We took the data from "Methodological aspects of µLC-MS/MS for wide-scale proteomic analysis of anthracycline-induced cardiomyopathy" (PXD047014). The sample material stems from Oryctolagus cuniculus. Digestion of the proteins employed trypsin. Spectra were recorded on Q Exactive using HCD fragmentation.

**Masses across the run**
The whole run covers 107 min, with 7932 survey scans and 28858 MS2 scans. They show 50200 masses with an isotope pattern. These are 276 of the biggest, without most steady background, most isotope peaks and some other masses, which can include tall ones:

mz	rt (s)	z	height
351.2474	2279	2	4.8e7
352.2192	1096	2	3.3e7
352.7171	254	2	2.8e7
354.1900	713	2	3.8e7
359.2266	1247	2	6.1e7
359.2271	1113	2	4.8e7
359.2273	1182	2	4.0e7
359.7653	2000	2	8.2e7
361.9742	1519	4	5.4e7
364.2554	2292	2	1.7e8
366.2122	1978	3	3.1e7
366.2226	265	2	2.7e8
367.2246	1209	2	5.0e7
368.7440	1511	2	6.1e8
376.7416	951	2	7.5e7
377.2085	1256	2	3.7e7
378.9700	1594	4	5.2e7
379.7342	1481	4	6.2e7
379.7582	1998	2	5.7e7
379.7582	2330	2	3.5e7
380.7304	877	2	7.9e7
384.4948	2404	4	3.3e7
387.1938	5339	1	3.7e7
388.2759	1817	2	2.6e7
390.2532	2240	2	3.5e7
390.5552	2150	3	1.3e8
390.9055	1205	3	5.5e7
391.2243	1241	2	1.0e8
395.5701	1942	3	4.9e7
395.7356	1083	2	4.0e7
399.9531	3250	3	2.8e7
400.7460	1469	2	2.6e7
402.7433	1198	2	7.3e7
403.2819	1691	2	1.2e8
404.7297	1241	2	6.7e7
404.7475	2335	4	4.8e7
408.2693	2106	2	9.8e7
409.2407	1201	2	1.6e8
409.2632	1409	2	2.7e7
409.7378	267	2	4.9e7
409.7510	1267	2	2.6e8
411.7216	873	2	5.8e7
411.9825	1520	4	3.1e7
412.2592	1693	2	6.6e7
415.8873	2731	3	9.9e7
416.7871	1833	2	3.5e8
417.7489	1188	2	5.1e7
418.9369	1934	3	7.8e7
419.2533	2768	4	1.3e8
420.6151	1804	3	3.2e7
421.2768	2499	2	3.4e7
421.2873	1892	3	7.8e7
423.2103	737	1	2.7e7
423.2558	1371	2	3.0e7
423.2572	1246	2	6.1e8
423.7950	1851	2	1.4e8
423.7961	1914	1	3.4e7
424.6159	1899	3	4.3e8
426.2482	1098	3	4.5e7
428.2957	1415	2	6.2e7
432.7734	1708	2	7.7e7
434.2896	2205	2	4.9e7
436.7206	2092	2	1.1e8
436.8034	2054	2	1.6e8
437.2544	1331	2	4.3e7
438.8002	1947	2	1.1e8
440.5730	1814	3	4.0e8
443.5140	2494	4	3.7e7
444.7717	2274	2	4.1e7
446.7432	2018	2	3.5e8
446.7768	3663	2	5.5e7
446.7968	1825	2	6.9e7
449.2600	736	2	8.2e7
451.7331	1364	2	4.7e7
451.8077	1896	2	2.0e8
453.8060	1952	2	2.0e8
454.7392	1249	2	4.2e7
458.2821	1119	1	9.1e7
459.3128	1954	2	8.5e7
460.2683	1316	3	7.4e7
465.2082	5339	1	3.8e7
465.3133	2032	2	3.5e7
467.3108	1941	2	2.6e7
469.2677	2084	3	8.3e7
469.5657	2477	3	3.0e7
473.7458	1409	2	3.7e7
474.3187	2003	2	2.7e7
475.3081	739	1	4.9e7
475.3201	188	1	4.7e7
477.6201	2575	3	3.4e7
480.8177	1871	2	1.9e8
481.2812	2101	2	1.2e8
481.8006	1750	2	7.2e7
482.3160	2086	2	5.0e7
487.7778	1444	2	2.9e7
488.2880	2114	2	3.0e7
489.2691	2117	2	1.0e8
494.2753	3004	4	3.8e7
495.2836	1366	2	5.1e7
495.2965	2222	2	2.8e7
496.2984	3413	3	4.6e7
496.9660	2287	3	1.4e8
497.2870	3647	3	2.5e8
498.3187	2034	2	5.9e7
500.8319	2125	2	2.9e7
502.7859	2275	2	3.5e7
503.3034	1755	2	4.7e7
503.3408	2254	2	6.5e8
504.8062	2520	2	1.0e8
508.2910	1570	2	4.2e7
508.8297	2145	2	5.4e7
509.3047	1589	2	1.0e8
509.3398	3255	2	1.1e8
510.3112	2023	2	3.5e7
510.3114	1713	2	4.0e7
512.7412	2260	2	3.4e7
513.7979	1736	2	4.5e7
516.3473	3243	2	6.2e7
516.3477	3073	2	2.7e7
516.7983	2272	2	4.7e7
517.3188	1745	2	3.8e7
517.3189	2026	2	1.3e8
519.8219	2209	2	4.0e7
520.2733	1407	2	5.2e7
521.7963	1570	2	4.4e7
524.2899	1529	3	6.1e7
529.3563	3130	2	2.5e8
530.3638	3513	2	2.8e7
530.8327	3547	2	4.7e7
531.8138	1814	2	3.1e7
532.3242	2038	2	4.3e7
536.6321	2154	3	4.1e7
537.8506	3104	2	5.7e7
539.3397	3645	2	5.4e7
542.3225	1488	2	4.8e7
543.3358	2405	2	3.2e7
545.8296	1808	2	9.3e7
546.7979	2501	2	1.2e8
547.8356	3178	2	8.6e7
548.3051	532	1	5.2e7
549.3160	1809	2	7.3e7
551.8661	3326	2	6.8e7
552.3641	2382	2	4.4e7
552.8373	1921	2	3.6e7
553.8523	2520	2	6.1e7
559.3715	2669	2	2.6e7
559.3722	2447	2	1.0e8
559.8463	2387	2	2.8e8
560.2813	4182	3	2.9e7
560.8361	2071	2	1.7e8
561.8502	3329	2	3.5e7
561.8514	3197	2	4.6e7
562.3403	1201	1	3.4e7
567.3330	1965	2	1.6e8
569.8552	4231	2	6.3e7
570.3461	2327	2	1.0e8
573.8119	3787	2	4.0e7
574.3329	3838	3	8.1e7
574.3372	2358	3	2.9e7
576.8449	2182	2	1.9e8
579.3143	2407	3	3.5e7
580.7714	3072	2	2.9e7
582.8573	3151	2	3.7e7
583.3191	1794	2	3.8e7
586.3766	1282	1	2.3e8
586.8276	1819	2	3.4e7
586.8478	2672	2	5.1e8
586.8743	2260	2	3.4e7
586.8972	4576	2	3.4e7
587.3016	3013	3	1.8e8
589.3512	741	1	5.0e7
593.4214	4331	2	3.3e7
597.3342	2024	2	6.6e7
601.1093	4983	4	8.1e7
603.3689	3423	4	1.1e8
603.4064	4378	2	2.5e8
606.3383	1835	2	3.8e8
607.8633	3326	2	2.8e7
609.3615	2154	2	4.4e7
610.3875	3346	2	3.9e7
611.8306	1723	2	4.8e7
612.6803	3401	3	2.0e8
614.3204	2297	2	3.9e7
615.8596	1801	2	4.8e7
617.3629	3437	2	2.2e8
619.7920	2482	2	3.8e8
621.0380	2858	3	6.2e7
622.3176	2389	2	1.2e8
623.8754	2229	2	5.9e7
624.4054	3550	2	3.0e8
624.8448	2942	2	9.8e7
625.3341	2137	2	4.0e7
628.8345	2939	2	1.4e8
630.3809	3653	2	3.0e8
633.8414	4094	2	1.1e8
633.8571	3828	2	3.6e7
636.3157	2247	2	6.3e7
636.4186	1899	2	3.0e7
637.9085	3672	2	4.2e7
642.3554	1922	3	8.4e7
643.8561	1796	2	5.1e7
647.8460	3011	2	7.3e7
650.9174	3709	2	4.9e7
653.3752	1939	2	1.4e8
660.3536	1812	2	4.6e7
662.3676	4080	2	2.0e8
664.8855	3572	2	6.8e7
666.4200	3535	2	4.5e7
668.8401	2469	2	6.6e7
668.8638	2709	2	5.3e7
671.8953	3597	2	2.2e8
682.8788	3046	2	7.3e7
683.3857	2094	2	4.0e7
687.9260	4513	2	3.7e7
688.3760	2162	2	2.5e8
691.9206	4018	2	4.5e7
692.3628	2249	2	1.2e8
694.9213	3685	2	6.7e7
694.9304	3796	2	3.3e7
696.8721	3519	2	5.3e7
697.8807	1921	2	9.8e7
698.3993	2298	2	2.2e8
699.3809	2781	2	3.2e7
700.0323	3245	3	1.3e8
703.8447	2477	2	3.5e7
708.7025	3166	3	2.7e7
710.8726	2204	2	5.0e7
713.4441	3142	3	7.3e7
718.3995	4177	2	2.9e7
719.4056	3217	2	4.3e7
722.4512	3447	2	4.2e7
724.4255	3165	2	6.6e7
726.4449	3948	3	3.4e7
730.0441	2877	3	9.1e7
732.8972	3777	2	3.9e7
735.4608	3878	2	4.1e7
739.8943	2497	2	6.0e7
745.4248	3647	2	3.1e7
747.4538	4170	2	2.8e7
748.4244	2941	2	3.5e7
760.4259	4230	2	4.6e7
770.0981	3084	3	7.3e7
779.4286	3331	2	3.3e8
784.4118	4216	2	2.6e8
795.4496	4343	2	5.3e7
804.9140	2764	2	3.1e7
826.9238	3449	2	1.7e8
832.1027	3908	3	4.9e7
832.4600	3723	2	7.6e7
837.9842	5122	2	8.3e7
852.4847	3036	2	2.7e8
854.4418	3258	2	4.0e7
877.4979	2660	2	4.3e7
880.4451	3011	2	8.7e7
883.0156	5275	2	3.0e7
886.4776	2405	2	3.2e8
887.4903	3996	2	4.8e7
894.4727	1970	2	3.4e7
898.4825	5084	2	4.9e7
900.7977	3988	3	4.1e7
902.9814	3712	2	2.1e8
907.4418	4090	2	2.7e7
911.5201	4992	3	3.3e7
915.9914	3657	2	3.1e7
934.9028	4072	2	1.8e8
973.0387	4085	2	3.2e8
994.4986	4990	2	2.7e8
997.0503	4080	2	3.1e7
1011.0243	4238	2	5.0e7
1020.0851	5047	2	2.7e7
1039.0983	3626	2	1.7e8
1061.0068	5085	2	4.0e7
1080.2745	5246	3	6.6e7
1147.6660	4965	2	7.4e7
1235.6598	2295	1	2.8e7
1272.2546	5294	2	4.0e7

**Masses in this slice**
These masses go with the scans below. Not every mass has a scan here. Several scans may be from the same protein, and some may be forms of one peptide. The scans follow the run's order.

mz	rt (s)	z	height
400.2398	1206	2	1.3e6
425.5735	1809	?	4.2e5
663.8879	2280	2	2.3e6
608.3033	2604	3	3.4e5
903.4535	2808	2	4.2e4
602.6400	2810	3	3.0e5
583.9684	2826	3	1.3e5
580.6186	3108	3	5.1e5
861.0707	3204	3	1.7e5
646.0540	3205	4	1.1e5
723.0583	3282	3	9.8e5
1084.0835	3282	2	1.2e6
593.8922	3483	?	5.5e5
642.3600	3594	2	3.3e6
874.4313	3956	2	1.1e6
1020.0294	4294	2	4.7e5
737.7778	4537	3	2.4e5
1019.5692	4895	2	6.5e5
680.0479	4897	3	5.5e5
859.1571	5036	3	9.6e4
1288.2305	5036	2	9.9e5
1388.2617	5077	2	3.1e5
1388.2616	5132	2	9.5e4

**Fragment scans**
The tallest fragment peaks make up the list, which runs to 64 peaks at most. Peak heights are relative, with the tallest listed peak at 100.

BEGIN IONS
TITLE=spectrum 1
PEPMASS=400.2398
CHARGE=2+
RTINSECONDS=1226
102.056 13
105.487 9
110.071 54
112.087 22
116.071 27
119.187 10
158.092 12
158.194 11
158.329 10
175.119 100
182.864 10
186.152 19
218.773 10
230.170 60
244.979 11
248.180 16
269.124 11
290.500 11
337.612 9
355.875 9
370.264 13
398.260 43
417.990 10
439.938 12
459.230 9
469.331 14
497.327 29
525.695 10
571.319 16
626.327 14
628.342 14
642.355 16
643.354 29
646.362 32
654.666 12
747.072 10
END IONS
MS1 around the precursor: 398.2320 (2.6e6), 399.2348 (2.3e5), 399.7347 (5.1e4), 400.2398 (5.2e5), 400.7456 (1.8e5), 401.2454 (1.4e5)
Proposed peptides: no reliable match

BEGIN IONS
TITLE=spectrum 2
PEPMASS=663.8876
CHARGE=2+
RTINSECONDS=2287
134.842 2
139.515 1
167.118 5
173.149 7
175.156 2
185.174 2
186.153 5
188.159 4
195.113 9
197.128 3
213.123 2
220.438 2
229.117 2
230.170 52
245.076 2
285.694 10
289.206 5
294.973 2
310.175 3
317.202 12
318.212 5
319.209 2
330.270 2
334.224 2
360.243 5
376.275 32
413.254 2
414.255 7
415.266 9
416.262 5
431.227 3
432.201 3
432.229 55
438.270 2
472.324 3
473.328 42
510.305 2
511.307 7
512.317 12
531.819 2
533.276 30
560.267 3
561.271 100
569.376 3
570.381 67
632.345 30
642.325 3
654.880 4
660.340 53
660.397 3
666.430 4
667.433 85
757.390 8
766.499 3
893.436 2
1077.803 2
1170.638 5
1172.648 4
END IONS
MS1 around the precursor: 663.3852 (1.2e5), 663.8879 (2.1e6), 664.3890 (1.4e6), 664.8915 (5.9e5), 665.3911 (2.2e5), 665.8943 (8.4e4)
Proposed peptides:
#1 (+229.16)-SDEVPPPK(+229.16), probability 99%
Matched peaks: 167.118 -> internal PP-CO, 195.113 -> internal PP, 197.128 -> internal VP, 229.117 -> internal EV, 230.170 -> cleaved tag, 245.076 -> internal DE, 289.206 -> a1, 317.202 -> b1, 334.224 -> y4^2, 376.275 -> y1, 432.229 -> b2, 473.328 -> y2, 533.276 -> a3, 561.271 -> b3, 570.381 -> y3, 632.345 -> a4, 642.325 -> b4-H2O, 654.880 -> precursor-H2O^2, 660.340 -> b4, 667.433 -> y4, 757.390 -> b5, 766.499 -> y5

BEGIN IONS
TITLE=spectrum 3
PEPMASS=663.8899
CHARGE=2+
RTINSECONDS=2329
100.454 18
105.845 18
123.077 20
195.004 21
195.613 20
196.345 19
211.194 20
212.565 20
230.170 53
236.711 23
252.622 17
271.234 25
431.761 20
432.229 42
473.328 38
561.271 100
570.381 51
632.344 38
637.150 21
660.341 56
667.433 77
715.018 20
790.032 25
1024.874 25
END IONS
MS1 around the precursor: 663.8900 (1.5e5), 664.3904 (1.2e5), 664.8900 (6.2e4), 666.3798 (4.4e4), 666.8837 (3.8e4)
The same precursor as scan 2. The peaks in common include that scan's b2, b3, b4, y2, y3 and y4.
Proposed peptides:
#1 (+229.16)-SDEVPPPK(+229.16), probability 99%
Matched peaks: 230.170 -> cleaved tag, 432.229 -> b2, 473.328 -> y2, 561.271 -> b3, 570.381 -> y3, 632.344 -> a4, 660.341 -> b4, 667.433 -> y4

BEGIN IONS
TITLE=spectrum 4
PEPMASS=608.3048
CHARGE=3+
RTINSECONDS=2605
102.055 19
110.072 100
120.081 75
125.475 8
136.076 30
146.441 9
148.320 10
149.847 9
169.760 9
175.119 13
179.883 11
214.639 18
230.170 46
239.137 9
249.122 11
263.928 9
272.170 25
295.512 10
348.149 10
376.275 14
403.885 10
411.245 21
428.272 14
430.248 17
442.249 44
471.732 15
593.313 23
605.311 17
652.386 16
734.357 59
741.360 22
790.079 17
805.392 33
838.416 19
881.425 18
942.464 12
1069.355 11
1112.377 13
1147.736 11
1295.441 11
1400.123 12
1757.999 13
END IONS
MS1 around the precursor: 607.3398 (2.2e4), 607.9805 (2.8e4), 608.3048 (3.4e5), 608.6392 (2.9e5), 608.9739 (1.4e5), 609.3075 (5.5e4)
Proposed peptides:
#1 (+229.16)-PDYEFSPASGDRPR, probability 99%
Matched peaks: 102.055 -> Imm-E, 120.081 -> Imm-F, 136.076 -> Imm-Y, 175.119 -> y1, 214.639 -> y3^2, 230.170 -> cleaved tag, 272.170 -> y2, 411.245 -> y3-NH3, 428.272 -> y3, 442.249 -> b2, 605.311 -> b3, 734.357 -> b4, 741.360 -> y7-NH3, 838.416 -> y8-NH3, 881.425 -> b5, 942.464 -> y9

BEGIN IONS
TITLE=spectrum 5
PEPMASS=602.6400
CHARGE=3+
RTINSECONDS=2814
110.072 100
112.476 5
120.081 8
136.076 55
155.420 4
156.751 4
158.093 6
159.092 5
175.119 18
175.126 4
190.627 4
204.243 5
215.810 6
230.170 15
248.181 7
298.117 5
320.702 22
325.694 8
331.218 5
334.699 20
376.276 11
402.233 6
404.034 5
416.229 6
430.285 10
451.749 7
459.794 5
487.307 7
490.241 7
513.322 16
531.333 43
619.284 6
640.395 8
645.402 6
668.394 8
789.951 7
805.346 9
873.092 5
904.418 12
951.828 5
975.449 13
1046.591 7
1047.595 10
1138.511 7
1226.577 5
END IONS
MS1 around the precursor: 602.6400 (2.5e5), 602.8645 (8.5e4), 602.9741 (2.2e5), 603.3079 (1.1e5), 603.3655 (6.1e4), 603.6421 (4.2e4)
Proposed peptides:
#1 (+229.16)-TVTHYAVGEEWER, probability 99%
Matched peaks: 110.072 -> Imm-H, 136.076 -> Imm-Y, 158.093 -> y1-NH3, 159.092 -> Imm-W, 175.119 -> y1, 230.170 -> cleaved tag, 325.694 -> b4-H2O^2, 331.218 -> b1, 334.699 -> b4^2, 416.229 -> b5^2, 430.285 -> b2, 451.749 -> b6^2, 490.241 -> y3, 513.322 -> b3-H2O, 531.333 -> b3, 619.284 -> y4, 640.395 -> a4, 668.394 -> b4, 805.346 -> y6, 904.418 -> y7, 975.449 -> y8, 1138.511 -> y9

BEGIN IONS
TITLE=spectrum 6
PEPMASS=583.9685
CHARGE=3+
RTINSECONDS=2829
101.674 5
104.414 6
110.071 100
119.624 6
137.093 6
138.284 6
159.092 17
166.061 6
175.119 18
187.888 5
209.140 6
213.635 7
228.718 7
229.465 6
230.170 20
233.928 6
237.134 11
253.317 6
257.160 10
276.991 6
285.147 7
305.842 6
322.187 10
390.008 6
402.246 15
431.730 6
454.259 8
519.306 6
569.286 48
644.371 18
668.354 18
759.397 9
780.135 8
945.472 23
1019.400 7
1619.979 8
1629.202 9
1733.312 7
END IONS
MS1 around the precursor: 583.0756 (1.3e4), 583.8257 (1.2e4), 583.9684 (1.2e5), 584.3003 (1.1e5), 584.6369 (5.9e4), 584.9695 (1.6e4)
Proposed peptides:
#1 (+229.16)-SHDVHWDIEGAVR, probability 99%
Matched peaks: 110.071 -> Imm-H, 159.092 -> Imm-W, 175.119 -> y1, 209.140 -> internal VH-CO, 230.170 -> cleaved tag, 237.134 -> internal VH, 257.160 -> y2-NH3, 285.147 -> b3^2, 402.246 -> y4, 454.259 -> b2, 569.286 -> b3, 644.371 -> y6, 668.354 -> b4, 759.397 -> y7, 945.472 -> y8

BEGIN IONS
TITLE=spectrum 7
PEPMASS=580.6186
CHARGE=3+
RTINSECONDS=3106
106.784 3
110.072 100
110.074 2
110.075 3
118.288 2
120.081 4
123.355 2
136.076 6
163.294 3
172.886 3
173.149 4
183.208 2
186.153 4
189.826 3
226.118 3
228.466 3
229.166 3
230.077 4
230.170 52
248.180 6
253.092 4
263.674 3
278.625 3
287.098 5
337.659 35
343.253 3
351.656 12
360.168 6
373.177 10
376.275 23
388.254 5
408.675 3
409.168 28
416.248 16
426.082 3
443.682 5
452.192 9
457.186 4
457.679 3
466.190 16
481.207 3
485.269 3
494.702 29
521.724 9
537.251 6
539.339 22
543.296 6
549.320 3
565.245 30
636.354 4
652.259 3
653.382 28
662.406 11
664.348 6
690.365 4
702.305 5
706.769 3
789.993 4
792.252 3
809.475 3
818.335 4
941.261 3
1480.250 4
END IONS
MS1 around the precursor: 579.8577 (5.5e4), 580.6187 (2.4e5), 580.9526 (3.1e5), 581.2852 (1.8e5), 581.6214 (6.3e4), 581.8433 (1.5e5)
Proposed peptides:
#1 (+229.16)-WC(+45.99)HDNGVNYK(+229.16), probability 99%
Matched peaks: 110.072 -> Imm-H, 136.076 -> Imm-Y, 230.077 -> internal DN, 230.170 -> cleaved tag, 253.092 -> internal HD, 287.098 -> internal DNG, 351.656 -> b3^2, 376.275 -> y1, 388.254 -> a1, 409.168 -> b4^2, 416.248 -> b1, 457.186 -> b5-H2O^2, 457.679 -> b5-NH3^2, 466.190 -> b5^2, 494.702 -> b6^2, 537.251 -> a2, 539.339 -> y2, 565.245 -> b2, 636.354 -> y3-NH3, 653.382 -> y3, 702.305 -> b3, 809.475 -> y5

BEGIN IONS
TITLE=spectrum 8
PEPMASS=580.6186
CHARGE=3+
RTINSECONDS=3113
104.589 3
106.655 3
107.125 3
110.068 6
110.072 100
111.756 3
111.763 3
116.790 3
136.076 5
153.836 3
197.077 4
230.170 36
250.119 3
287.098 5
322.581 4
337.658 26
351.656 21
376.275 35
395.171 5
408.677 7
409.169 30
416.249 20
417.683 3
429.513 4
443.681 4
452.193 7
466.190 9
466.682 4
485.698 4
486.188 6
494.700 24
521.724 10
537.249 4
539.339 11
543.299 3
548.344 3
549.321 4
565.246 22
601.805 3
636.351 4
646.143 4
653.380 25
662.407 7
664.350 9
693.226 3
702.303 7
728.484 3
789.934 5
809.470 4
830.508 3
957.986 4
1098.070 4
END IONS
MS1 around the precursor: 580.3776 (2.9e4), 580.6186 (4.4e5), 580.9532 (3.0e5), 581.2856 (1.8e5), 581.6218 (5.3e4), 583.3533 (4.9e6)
The same precursor as scan 7 and at about the same time. Shared peaks include that scan's b3^2, b4^2, b5^2, b6^2, y1, y2, y3 and y5.
Proposed peptides:
#1 (+229.16)-WC(+45.99)HDNGVNYK(+229.16), probability 99%
Matched peaks: 110.072 -> Imm-H, 136.076 -> Imm-Y, 230.170 -> cleaved tag, 287.098 -> internal DNG, 351.656 -> b3^2, 376.275 -> y1, 409.169 -> b4^2, 416.249 -> b1, 466.190 -> b5^2, 485.698 -> b6-H2O^2, 486.188 -> b6-NH3^2, 494.700 -> b6^2, 537.249 -> a2, 539.339 -> y2, 565.246 -> b2, 636.351 -> y3-NH3, 653.380 -> y3, 702.303 -> b3, 809.470 -> y5

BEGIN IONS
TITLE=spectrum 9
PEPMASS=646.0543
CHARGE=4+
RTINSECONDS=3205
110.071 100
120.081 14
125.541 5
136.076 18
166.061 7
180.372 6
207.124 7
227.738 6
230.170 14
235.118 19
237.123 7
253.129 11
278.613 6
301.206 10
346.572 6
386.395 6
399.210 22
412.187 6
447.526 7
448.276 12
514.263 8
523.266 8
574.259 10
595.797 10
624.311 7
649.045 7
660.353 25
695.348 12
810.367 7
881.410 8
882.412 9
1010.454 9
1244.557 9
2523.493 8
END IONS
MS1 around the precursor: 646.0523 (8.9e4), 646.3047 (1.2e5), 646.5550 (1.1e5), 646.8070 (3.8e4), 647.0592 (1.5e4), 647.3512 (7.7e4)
Proposed peptides:
#1 (+229.16)-AFPDHFTYEPHEADATQGYR, probability 99%
Matched peaks: 110.071 -> Imm-H, 120.081 -> Imm-F, 136.076 -> Imm-Y, 207.124 -> internal PH-CO, 230.170 -> cleaved tag, 235.118 -> internal PH, 301.206 -> b1, 399.210 -> b5^2, 412.187 -> internal FTY, 448.276 -> b2, 514.263 -> b7-H2O^2, 523.266 -> y4, 574.259 -> y10^2, 595.797 -> b8-H2O^2, 624.311 -> y5, 660.353 -> b4, 695.348 -> y6, 810.367 -> y7, 881.410 -> y8, 882.412 -> y8 isotope, 1010.454 -> y9, 1244.557 -> y11

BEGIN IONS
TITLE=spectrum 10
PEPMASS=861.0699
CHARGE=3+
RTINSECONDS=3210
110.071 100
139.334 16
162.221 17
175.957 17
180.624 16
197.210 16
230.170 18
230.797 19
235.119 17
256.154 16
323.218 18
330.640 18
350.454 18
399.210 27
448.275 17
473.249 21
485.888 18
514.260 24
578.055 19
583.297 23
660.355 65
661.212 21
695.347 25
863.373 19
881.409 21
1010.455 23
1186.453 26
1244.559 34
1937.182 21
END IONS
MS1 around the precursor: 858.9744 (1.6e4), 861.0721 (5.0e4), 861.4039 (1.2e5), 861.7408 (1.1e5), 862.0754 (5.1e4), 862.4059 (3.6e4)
The same neutral mass as scan 9, at another charge and at about the same time. Shared peaks include that scan's b2, b4, b5^2, y6, y8, y9 and y11.
Proposed peptides:
#1 (+229.16)-AFPDHFTYEPHEADATQGYR, probability 90%
Matched peaks: 110.071 -> Imm-H, 230.170 -> cleaved tag, 235.119 -> internal PH, 399.210 -> b5^2, 448.275 -> b2, 514.260 -> b7-H2O^2, 660.355 -> b4, 695.347 -> y6, 881.409 -> y8, 1010.455 -> y9, 1244.559 -> y11

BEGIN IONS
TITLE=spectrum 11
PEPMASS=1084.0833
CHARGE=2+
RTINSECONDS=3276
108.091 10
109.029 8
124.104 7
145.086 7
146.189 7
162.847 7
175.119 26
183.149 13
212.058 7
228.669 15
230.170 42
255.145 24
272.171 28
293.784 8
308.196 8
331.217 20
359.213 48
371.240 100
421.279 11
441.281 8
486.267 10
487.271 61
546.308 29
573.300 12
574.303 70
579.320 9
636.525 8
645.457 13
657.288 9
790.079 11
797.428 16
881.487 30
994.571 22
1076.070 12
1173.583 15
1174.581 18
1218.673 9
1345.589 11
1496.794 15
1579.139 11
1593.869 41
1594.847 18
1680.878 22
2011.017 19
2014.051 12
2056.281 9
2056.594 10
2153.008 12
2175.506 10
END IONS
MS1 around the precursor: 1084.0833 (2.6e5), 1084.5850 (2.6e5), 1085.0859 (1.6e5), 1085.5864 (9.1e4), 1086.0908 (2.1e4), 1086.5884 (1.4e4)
Proposed peptides:
#1 (+229.16)-EQSPPLIGQQSTVSDVPR, probability 99%
Matched peaks: 175.119 -> y1, 230.170 -> cleaved tag, 255.145 -> y2-NH3, 272.171 -> y2, 308.196 -> internal PPL, 331.217 -> a1, 359.213 -> b1, 371.240 -> y3, 421.279 -> internal PPLI, 486.267 -> y4, 487.271 -> b2, 546.308 -> a3, 573.300 -> y5, 574.303 -> b3, 797.428 -> y15^2, 881.487 -> b6, 994.571 -> b7, 1173.583 -> y11, 1174.581 -> y11 isotope, 1496.794 -> y14, 1593.869 -> y15, 1594.847 -> b13, 1680.878 -> y16

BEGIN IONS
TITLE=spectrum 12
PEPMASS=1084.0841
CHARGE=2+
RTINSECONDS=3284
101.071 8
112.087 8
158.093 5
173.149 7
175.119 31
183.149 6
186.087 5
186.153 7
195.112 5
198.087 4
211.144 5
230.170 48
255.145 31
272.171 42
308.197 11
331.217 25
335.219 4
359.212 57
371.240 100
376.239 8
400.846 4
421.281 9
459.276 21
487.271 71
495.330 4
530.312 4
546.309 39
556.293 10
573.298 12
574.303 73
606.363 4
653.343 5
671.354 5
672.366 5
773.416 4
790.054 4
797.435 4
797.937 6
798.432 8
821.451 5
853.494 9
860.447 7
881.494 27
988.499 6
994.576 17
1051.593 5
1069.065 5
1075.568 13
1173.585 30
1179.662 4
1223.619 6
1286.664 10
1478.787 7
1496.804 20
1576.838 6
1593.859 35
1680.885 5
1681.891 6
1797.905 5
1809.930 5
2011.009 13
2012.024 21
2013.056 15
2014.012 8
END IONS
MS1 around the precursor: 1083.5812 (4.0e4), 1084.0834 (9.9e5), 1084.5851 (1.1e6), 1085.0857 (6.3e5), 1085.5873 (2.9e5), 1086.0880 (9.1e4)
Same precursor as scan 11 and at about the same time. Recurring here: that scan's y2, y3, y5, y11, y14, y15, y15^2 and y16.
Proposed peptides:
#1 (+229.16)-EQSPPLIGQQSTVSDVPR, probability 99%
Matched peaks: 101.071 -> Imm-Q, 112.087 -> Imm-R-NH3, 158.093 -> y1-NH3, 175.119 -> y1, 183.149 -> internal PL-CO, 186.087 -> internal GQ, 195.112 -> internal PP, 211.144 -> internal PL, 230.170 -> cleaved tag, 255.145 -> y2-NH3, 272.171 -> y2, 308.197 -> internal PPL, 331.217 -> a1, 359.212 -> b1, 371.240 -> y3, 421.281 -> internal PPLI, 459.276 -> a2, 487.271 -> b2, 546.309 -> a3, 556.293 -> b3-H2O, 573.298 -> y5, 574.303 -> b3, 606.363 -> internal PPLIGQ, 653.343 -> b4-H2O, 671.354 -> b4, 672.366 -> y6, 773.416 -> y7, 797.435 -> y15^2, 797.937 -> y15^2 isotope, 798.432 -> y15^2 2nd isotope, 853.494 -> a6, 860.447 -> y8, 881.494 -> b6, 988.499 -> y9, 994.576 -> b7, 1051.593 -> b8, 1075.568 -> precursor-NH3^2, 1173.585 -> y11, 1179.662 -> b9, 1286.664 -> y12, 1496.804 -> y14, 1576.838 -> b13-H2O, 1593.859 -> y15, 1680.885 -> y16, 1681.891 -> b14

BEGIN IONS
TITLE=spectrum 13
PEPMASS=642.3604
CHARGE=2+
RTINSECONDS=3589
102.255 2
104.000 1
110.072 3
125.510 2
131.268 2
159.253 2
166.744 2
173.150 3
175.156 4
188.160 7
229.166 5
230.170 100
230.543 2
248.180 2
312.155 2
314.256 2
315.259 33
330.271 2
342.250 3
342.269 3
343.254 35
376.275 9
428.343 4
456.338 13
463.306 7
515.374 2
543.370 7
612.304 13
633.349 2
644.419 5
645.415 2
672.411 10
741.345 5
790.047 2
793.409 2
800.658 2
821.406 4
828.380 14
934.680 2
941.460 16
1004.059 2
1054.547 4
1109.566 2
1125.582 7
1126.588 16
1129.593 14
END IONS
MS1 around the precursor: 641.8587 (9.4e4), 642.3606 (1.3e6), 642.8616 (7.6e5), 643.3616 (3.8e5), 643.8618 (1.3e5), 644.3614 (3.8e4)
Proposed peptides:
#1 (+229.16)-IISEC(+45.99)SK(+229.16), probability 99%
Matched peaks: 230.170 -> cleaved tag, 315.259 -> a1, 343.254 -> b1, 376.275 -> y1, 428.343 -> a2, 456.338 -> b2, 463.306 -> y2, 515.374 -> a3, 543.370 -> b3, 612.304 -> y3, 633.349 -> precursor-H2O^2, 644.419 -> a4, 672.411 -> b4, 741.345 -> y4, 793.409 -> a5, 821.406 -> b5, 828.380 -> y5, 941.460 -> y6

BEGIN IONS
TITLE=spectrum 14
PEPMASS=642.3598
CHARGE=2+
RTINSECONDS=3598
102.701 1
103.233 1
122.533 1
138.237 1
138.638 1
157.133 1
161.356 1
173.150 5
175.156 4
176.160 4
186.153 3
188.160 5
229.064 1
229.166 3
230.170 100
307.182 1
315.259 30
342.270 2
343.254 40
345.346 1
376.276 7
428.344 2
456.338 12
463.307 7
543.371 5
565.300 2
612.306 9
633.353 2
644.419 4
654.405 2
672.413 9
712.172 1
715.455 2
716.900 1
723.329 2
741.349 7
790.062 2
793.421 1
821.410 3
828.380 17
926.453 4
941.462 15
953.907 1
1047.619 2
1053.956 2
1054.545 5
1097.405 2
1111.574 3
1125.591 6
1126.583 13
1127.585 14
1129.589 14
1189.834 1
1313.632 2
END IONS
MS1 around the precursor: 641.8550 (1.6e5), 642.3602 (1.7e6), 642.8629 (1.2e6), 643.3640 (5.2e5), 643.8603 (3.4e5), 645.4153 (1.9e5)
Same precursor as scan 13 and at about the same time. The peaks in common include scan 13's b4, b5, y1, y2, y3, y4, y5 and y6.
Proposed peptides:
#1 (+229.16)-IISEC(+45.99)SK(+229.16), probability 99%
Matched peaks: 230.170 -> cleaved tag, 315.259 -> a1, 343.254 -> b1, 376.276 -> y1, 428.344 -> a2, 456.338 -> b2, 463.307 -> y2, 543.371 -> b3, 612.306 -> y3, 633.353 -> precursor-H2O^2, 644.419 -> a4, 654.405 -> b4-H2O, 672.413 -> b4, 741.349 -> y4, 793.421 -> a5, 821.410 -> b5, 828.380 -> y5, 941.462 -> y6

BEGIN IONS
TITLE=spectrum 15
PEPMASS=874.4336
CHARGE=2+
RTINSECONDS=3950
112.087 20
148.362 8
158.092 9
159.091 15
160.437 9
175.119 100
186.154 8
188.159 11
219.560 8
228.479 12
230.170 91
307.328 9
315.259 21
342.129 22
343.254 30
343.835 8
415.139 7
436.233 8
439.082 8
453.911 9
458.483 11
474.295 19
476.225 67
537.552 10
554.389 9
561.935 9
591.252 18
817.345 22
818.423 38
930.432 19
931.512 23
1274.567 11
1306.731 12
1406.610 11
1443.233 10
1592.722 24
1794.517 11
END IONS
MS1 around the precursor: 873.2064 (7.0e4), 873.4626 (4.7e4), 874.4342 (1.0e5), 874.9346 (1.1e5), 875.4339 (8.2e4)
Proposed peptides:
#1 (+229.16)-LMSQELPEDWDR, probability 99%
Matched peaks: 112.087 -> Imm-R-NH3, 158.092 -> y1-NH3, 159.091 -> Imm-W, 175.119 -> y1, 230.170 -> cleaved tag, 315.259 -> a1, 342.129 -> internal PED, 343.254 -> b1, 474.295 -> b2, 476.225 -> y3, 591.252 -> y4, 817.345 -> y6, 818.423 -> b5, 930.432 -> y7, 931.512 -> b6, 1274.567 -> y10

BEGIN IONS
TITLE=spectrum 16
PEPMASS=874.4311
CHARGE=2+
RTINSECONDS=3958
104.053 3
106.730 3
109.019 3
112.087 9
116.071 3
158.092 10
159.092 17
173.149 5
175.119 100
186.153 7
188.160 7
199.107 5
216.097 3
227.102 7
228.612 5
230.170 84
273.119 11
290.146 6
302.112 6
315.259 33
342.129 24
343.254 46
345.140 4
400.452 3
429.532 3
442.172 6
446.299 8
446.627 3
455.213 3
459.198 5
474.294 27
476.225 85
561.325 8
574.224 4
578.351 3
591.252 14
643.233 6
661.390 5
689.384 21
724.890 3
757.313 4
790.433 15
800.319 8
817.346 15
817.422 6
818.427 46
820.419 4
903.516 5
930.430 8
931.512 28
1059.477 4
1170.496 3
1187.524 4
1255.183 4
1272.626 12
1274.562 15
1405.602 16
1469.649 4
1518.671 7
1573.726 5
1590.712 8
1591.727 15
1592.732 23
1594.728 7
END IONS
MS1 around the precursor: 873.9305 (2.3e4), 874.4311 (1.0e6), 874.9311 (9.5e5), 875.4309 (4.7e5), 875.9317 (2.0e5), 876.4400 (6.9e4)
Same precursor as scan 15 and at about the same time. Shared peaks include scan 15's b5, b6, y1, y3, y4, y6, y7 and y10.
Proposed peptides:
#1 (+229.16)-LMSQELPEDWDR, probability 99%
Matched peaks: 104.053 -> Imm-M, 112.087 -> Imm-R-NH3, 158.092 -> y1-NH3, 159.092 -> Imm-W, 175.119 -> y1, 199.107 -> internal PE-CO, 216.097 -> internal SQ, 227.102 -> internal PE, 230.170 -> cleaved tag, 273.119 -> y2-NH3, 290.146 -> y2, 302.112 -> internal DW, 315.259 -> a1, 342.129 -> internal PED, 343.254 -> b1, 345.140 -> internal SQE, 446.299 -> a2, 455.213 -> internal LPED, 459.198 -> y3-NH3, 474.294 -> b2, 476.225 -> y3, 561.325 -> b3, 574.224 -> y4-NH3, 591.252 -> y4, 643.233 -> internal PEDWD, 661.390 -> a4, 689.384 -> b4, 790.433 -> a5, 800.319 -> y6-NH3, 817.346 -> y6, 818.427 -> b5, 903.516 -> a6, 930.430 -> y7, 931.512 -> b6, 1059.477 -> y8, 1170.496 -> y9-NH3, 1187.524 -> y9, 1272.626 -> b9, 1274.562 -> y10, 1405.602 -> y11, 1573.726 -> b11

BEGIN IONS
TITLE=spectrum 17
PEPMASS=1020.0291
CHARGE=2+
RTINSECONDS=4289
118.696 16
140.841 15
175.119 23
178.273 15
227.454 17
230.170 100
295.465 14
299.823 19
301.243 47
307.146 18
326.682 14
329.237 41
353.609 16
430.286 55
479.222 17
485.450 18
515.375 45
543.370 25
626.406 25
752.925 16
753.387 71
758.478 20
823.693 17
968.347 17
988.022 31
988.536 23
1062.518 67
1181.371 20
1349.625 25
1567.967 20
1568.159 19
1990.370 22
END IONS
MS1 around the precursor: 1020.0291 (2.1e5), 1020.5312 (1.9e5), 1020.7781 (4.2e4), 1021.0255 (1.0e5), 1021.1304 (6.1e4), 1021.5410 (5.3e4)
Proposed peptides:
#1 (+229.16)-VTIM(+15.99)WTPPDSAVTGYR, probability 90%
Matched peaks: 175.119 -> y1, 230.170 -> cleaved tag, 301.243 -> a1, 329.237 -> b1, 430.286 -> b2, 479.222 -> y4-NH3, 515.375 -> a3, 543.370 -> b3, 626.406 -> b4-CH4SO, 753.387 -> y7, 988.022 -> precursor-CH4SO^2, 1062.518 -> y10

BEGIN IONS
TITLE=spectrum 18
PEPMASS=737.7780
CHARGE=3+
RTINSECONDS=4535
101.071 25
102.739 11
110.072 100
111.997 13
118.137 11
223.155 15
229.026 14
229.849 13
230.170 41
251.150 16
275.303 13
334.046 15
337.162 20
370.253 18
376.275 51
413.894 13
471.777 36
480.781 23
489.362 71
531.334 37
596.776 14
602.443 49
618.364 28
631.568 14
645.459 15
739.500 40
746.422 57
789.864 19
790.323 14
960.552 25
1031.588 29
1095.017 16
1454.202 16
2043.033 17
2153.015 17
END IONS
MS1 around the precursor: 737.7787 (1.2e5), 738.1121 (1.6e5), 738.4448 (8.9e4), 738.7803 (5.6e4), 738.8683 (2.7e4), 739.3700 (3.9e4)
Proposed peptides:
#1 (+229.16)-TTVSQITAIEAQHLLK(+229.16), probability 99%
Matched peaks: 101.071 -> Imm-Q, 110.072 -> Imm-H, 223.155 -> internal HL-CO, 230.170 -> cleaved tag, 251.150 -> internal HL, 337.162 -> internal AQH, 370.253 -> y4^2, 376.275 -> y1, 489.362 -> y2, 531.334 -> b3, 602.443 -> y3, 618.364 -> b4, 739.500 -> y4, 746.422 -> b5, 960.552 -> b7, 1031.588 -> b8

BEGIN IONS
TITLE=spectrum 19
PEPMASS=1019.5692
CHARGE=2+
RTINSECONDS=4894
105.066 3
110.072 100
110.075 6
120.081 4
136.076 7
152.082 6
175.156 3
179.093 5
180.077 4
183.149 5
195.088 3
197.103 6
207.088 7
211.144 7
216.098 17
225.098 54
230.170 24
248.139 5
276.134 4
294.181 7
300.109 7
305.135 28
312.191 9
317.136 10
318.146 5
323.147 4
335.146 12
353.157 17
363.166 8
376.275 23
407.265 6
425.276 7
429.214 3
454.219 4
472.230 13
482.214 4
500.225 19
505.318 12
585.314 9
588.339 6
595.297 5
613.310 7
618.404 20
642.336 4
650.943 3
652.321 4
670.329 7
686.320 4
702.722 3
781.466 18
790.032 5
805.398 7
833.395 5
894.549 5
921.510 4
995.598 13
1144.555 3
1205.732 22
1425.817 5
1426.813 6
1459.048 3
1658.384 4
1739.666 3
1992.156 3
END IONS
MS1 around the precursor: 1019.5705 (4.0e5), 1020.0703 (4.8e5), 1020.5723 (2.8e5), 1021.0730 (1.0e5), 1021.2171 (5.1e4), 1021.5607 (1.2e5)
Proposed peptides:
#1 HSQFIGYPITLYLEK(+229.16), probability 99%
Matched peaks: 110.072 -> Imm-H, 120.081 -> Imm-F, 136.076 -> Imm-Y, 183.149 -> internal PI-CO, 197.103 -> a2, 207.088 -> b2-H2O, 211.144 -> internal PI, 216.098 -> internal SQ, 225.098 -> b2, 230.170 -> cleaved tag, 248.139 -> internal QF-CO, 276.134 -> internal QF, 294.181 -> internal PIT-H2O, 312.191 -> internal PIT, 318.146 -> internal GYP, 335.146 -> b3-H2O, 353.157 -> b3, 363.166 -> internal SQF, 376.275 -> y1, 425.276 -> internal PITL, 472.230 -> a4, 482.214 -> b4-H2O, 500.225 -> b4, 505.318 -> y2, 585.314 -> a5, 588.339 -> internal PITLY, 595.297 -> b5-H2O, 613.310 -> b5, 618.404 -> y3, 642.336 -> a6, 652.321 -> b6-H2O, 670.329 -> b6, 781.466 -> y4, 805.398 -> a7, 833.395 -> b7, 894.549 -> y5, 995.598 -> y6, 1205.732 -> y8, 1425.817 -> y10, 1426.813 -> y10 isotope

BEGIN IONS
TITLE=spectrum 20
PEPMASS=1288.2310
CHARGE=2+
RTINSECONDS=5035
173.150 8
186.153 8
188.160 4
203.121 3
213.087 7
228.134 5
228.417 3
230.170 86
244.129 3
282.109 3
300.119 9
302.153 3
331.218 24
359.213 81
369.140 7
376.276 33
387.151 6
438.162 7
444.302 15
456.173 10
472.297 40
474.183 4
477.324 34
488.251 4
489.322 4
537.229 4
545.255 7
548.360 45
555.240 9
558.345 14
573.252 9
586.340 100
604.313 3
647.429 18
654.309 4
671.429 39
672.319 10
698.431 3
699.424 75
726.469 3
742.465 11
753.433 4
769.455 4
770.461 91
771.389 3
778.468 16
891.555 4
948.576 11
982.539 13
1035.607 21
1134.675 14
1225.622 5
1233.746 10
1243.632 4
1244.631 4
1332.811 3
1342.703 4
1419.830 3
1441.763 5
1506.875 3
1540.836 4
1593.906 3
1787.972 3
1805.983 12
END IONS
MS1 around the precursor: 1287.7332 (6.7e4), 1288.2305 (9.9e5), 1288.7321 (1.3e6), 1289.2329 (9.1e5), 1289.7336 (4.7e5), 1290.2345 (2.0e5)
Proposed peptides:
#1 (+229.16)-EINLAPDSSSVVVSGLMVATK(+229.16), probability 99%
Matched peaks: 213.087 -> internal PD, 228.134 -> internal IN, 230.170 -> cleaved tag, 244.129 -> internal VSG, 282.109 -> internal PDS-H2O, 300.119 -> internal PDS, 302.153 -> internal GLM, 331.218 -> a1, 359.213 -> b1, 376.276 -> y1, 387.151 -> internal PDSS, 444.302 -> a2, 472.297 -> b2, 474.183 -> internal PDSSS, 477.324 -> y2, 548.360 -> y3, 558.345 -> a3, 573.252 -> internal PDSSSV, 586.340 -> b3, 647.429 -> y4, 671.429 -> a4, 699.424 -> b4, 742.465 -> a5, 753.433 -> b5-NH3, 770.461 -> b5, 778.468 -> y5, 891.555 -> y6, 948.576 -> y7, 982.539 -> b7, 1035.607 -> y8, 1134.675 -> y9, 1225.622 -> b10-H2O, 1233.746 -> y10, 1243.632 -> b10, 1244.631 -> b10 isotope, 1332.811 -> y11, 1342.703 -> b11, 1441.763 -> b12, 1506.875 -> y13, 1540.836 -> b13, 1593.906 -> y14, 1787.972 -> y16-H2O, 1805.983 -> y16

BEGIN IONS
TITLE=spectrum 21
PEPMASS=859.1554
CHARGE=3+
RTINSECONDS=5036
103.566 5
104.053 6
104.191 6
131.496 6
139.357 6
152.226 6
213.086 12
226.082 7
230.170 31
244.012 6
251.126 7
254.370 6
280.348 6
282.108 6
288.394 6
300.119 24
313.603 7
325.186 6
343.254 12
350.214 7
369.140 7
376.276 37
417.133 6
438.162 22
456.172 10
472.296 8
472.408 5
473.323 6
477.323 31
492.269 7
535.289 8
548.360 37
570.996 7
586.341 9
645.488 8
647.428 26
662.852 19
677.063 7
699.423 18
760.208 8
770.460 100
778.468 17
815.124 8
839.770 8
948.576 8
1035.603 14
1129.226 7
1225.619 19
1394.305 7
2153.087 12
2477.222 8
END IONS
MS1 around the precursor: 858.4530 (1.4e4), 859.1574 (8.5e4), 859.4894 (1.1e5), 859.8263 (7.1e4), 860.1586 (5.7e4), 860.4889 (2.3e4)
Same neutral mass as scan 20, in a different charge state and at about the same time. Shared peaks include that scan's b5, y1, y2, y3, y4, y5, y7 and y8.
Proposed peptides:
#1 (+229.16)-EINLAPDSSSVVVSGLMVATK(+229.16), probability 98%
Matched peaks: 104.053 -> Imm-M, 213.086 -> internal PD, 230.170 -> cleaved tag, 282.108 -> internal PDS-H2O, 300.119 -> internal PDS, 376.276 -> y1, 472.296 -> b2, 477.323 -> y2, 548.360 -> y3, 586.341 -> b3, 647.428 -> y4, 699.423 -> b4, 770.460 -> b5, 778.468 -> y5, 948.576 -> y7, 1035.603 -> y8, 1225.619 -> b10-H2O

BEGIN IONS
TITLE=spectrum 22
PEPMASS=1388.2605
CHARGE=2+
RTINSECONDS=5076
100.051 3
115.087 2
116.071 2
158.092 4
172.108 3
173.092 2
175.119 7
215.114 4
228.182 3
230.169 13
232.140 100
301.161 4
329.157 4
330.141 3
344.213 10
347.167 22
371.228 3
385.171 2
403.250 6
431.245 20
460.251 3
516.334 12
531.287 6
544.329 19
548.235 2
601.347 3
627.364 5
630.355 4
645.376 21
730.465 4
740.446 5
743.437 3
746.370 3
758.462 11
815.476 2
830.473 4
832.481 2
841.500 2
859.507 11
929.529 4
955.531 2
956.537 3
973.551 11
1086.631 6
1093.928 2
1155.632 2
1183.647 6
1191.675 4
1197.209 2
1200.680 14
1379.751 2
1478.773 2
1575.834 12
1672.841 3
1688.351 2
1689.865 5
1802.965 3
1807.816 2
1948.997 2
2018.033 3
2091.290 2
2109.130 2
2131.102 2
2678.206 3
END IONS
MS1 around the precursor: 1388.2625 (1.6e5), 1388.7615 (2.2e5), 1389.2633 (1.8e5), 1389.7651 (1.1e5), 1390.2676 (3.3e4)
Proposed peptides:
#1 (+229.16)-NSITLTNLNPGTEYVVSIVALN(+0.98)GR, probability 99%
Matched peaks: 158.092 -> y1-NH3, 175.119 -> y1, 215.114 -> y2-NH3, 230.169 -> cleaved tag, 232.140 -> y2, 329.157 -> y3-H2O, 330.141 -> y3-NH3, 344.213 -> b1, 347.167 -> y3, 371.228 -> internal SIVA, 385.171 -> internal PGTE, 403.250 -> a2, 431.245 -> b2, 460.251 -> y4, 516.334 -> a3, 531.287 -> y5, 544.329 -> b3, 548.235 -> internal PGTEY, 627.364 -> b4-H2O, 630.355 -> y6, 645.376 -> b4, 730.465 -> a5, 740.446 -> b5-H2O, 743.437 -> y7, 758.462 -> b5, 830.473 -> y8, 841.500 -> b6-H2O, 859.507 -> b6, 955.531 -> b7-H2O, 973.551 -> b7, 1086.631 -> b8, 1183.647 -> b9-NH3, 1191.675 -> y11, 1200.680 -> b9, 1379.751 -> precursor-NH3^2, 1478.773 -> y14, 1575.834 -> y15, 1672.841 -> y16-NH3, 1689.865 -> y16, 1802.965 -> y17

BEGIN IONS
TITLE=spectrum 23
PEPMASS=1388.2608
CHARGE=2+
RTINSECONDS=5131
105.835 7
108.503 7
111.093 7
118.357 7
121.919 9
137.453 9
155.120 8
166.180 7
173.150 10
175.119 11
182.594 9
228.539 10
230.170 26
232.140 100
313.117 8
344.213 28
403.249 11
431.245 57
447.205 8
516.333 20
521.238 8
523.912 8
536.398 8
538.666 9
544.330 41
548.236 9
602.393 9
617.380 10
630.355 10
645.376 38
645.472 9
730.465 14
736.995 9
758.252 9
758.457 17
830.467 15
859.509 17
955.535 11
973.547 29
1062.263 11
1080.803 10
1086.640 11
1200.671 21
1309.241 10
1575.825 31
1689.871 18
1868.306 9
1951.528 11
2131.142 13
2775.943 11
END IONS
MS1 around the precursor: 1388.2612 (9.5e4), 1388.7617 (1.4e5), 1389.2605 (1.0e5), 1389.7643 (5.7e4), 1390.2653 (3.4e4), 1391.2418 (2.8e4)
The same precursor as scan 22. Shared peaks include scan 22's b8, b9, y1, y2, y6, y8, y15 and y16.
Proposed peptides:
#1 (+229.16)-NSITLTNLNPGTEYVVSIVALN(+0.98)GR, probability 98%
Matched peaks: 175.119 -> y1, 230.170 -> cleaved tag, 232.140 -> y2, 344.213 -> b1, 403.249 -> a2, 431.245 -> b2, 516.333 -> a3, 544.330 -> b3, 548.236 -> internal PGTEY, 617.380 -> a4, 630.355 -> y6, 645.376 -> b4, 730.465 -> a5, 758.457 -> b5, 830.467 -> y8, 859.509 -> b6, 955.535 -> b7-H2O, 973.547 -> b7, 1086.640 -> b8, 1200.671 -> b9, 1575.825 -> y15, 1689.871 -> y16, 2131.142 -> y20

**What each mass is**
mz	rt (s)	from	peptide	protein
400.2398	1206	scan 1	unlabelled	-
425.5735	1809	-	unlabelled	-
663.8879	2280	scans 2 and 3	(+229.16)-SDEVPPPK(+229.16)	FN1
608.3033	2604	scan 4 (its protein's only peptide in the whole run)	(+229.16)-PDYEFSPASGDRPR	CD38 (rests on one peptide)
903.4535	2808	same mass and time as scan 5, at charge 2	(+229.16)-TVTHYAVGEEWER	FN1
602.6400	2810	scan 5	(+229.16)-TVTHYAVGEEWER	FN1
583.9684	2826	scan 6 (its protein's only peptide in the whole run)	(+229.16)-SHDVHWDIEGAVR	PIGS (rests on one peptide)
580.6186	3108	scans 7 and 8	(+229.16)-WC(+45.99)HDNGVNYK(+229.16)	FN1
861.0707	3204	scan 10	(+229.16)-AFPDHFTYEPHEADATQGYR	GYS1
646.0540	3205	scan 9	(+229.16)-AFPDHFTYEPHEADATQGYR	GYS1
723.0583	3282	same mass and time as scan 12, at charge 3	(+229.16)-EQSPPLIGQQSTVSDVPR	FN1
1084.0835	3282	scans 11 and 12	(+229.16)-EQSPPLIGQQSTVSDVPR	FN1
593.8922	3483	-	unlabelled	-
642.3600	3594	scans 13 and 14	(+229.16)-IISEC(+45.99)SK(+229.16)	TOMM70
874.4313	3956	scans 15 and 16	(+229.16)-LMSQELPEDWDR	P4HB
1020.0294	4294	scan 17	(+229.16)-VTIM(+15.99)WTPPDSAVTGYR	FN1
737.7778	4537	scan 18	(+229.16)-TTVSQITAIEAQHLLK(+229.16)	GYS1
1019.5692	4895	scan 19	HSQFIGYPITLYLEK(+229.16)	HSP90AB1
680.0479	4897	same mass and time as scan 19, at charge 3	HSQFIGYPITLYLEK(+229.16)	HSP90AB1
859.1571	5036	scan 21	(+229.16)-EINLAPDSSSVVVSGLMVATK(+229.16)	FN1
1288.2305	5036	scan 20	(+229.16)-EINLAPDSSSVVVSGLMVATK(+229.16)	FN1
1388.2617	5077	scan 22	(+229.16)-NSITLTNLNPGTEYVVSIVALN(+0.98)GR	FN1
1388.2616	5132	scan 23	(+229.16)-NSITLTNLNPGTEYVVSIVALN(+0.98)GR	FN1

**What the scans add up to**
- Scans 2, 3, 5, 7, 8, 11, 12, 17, 20, 21, 22 and 23: 7 peptides of Fibronectin (FN1, Q28749). These scans cover residues 854-861, 873-888, 1452-1493, 1808-1828, 2252-2264 and 2291-2300 of its 2427 residues.
- Scans 9, 10 and 18: 2 peptides of Glycogen [starch] synthase, muscle (GYS1, P13834). These scans cover residues 256-271 and 616-635 of its 735 residues.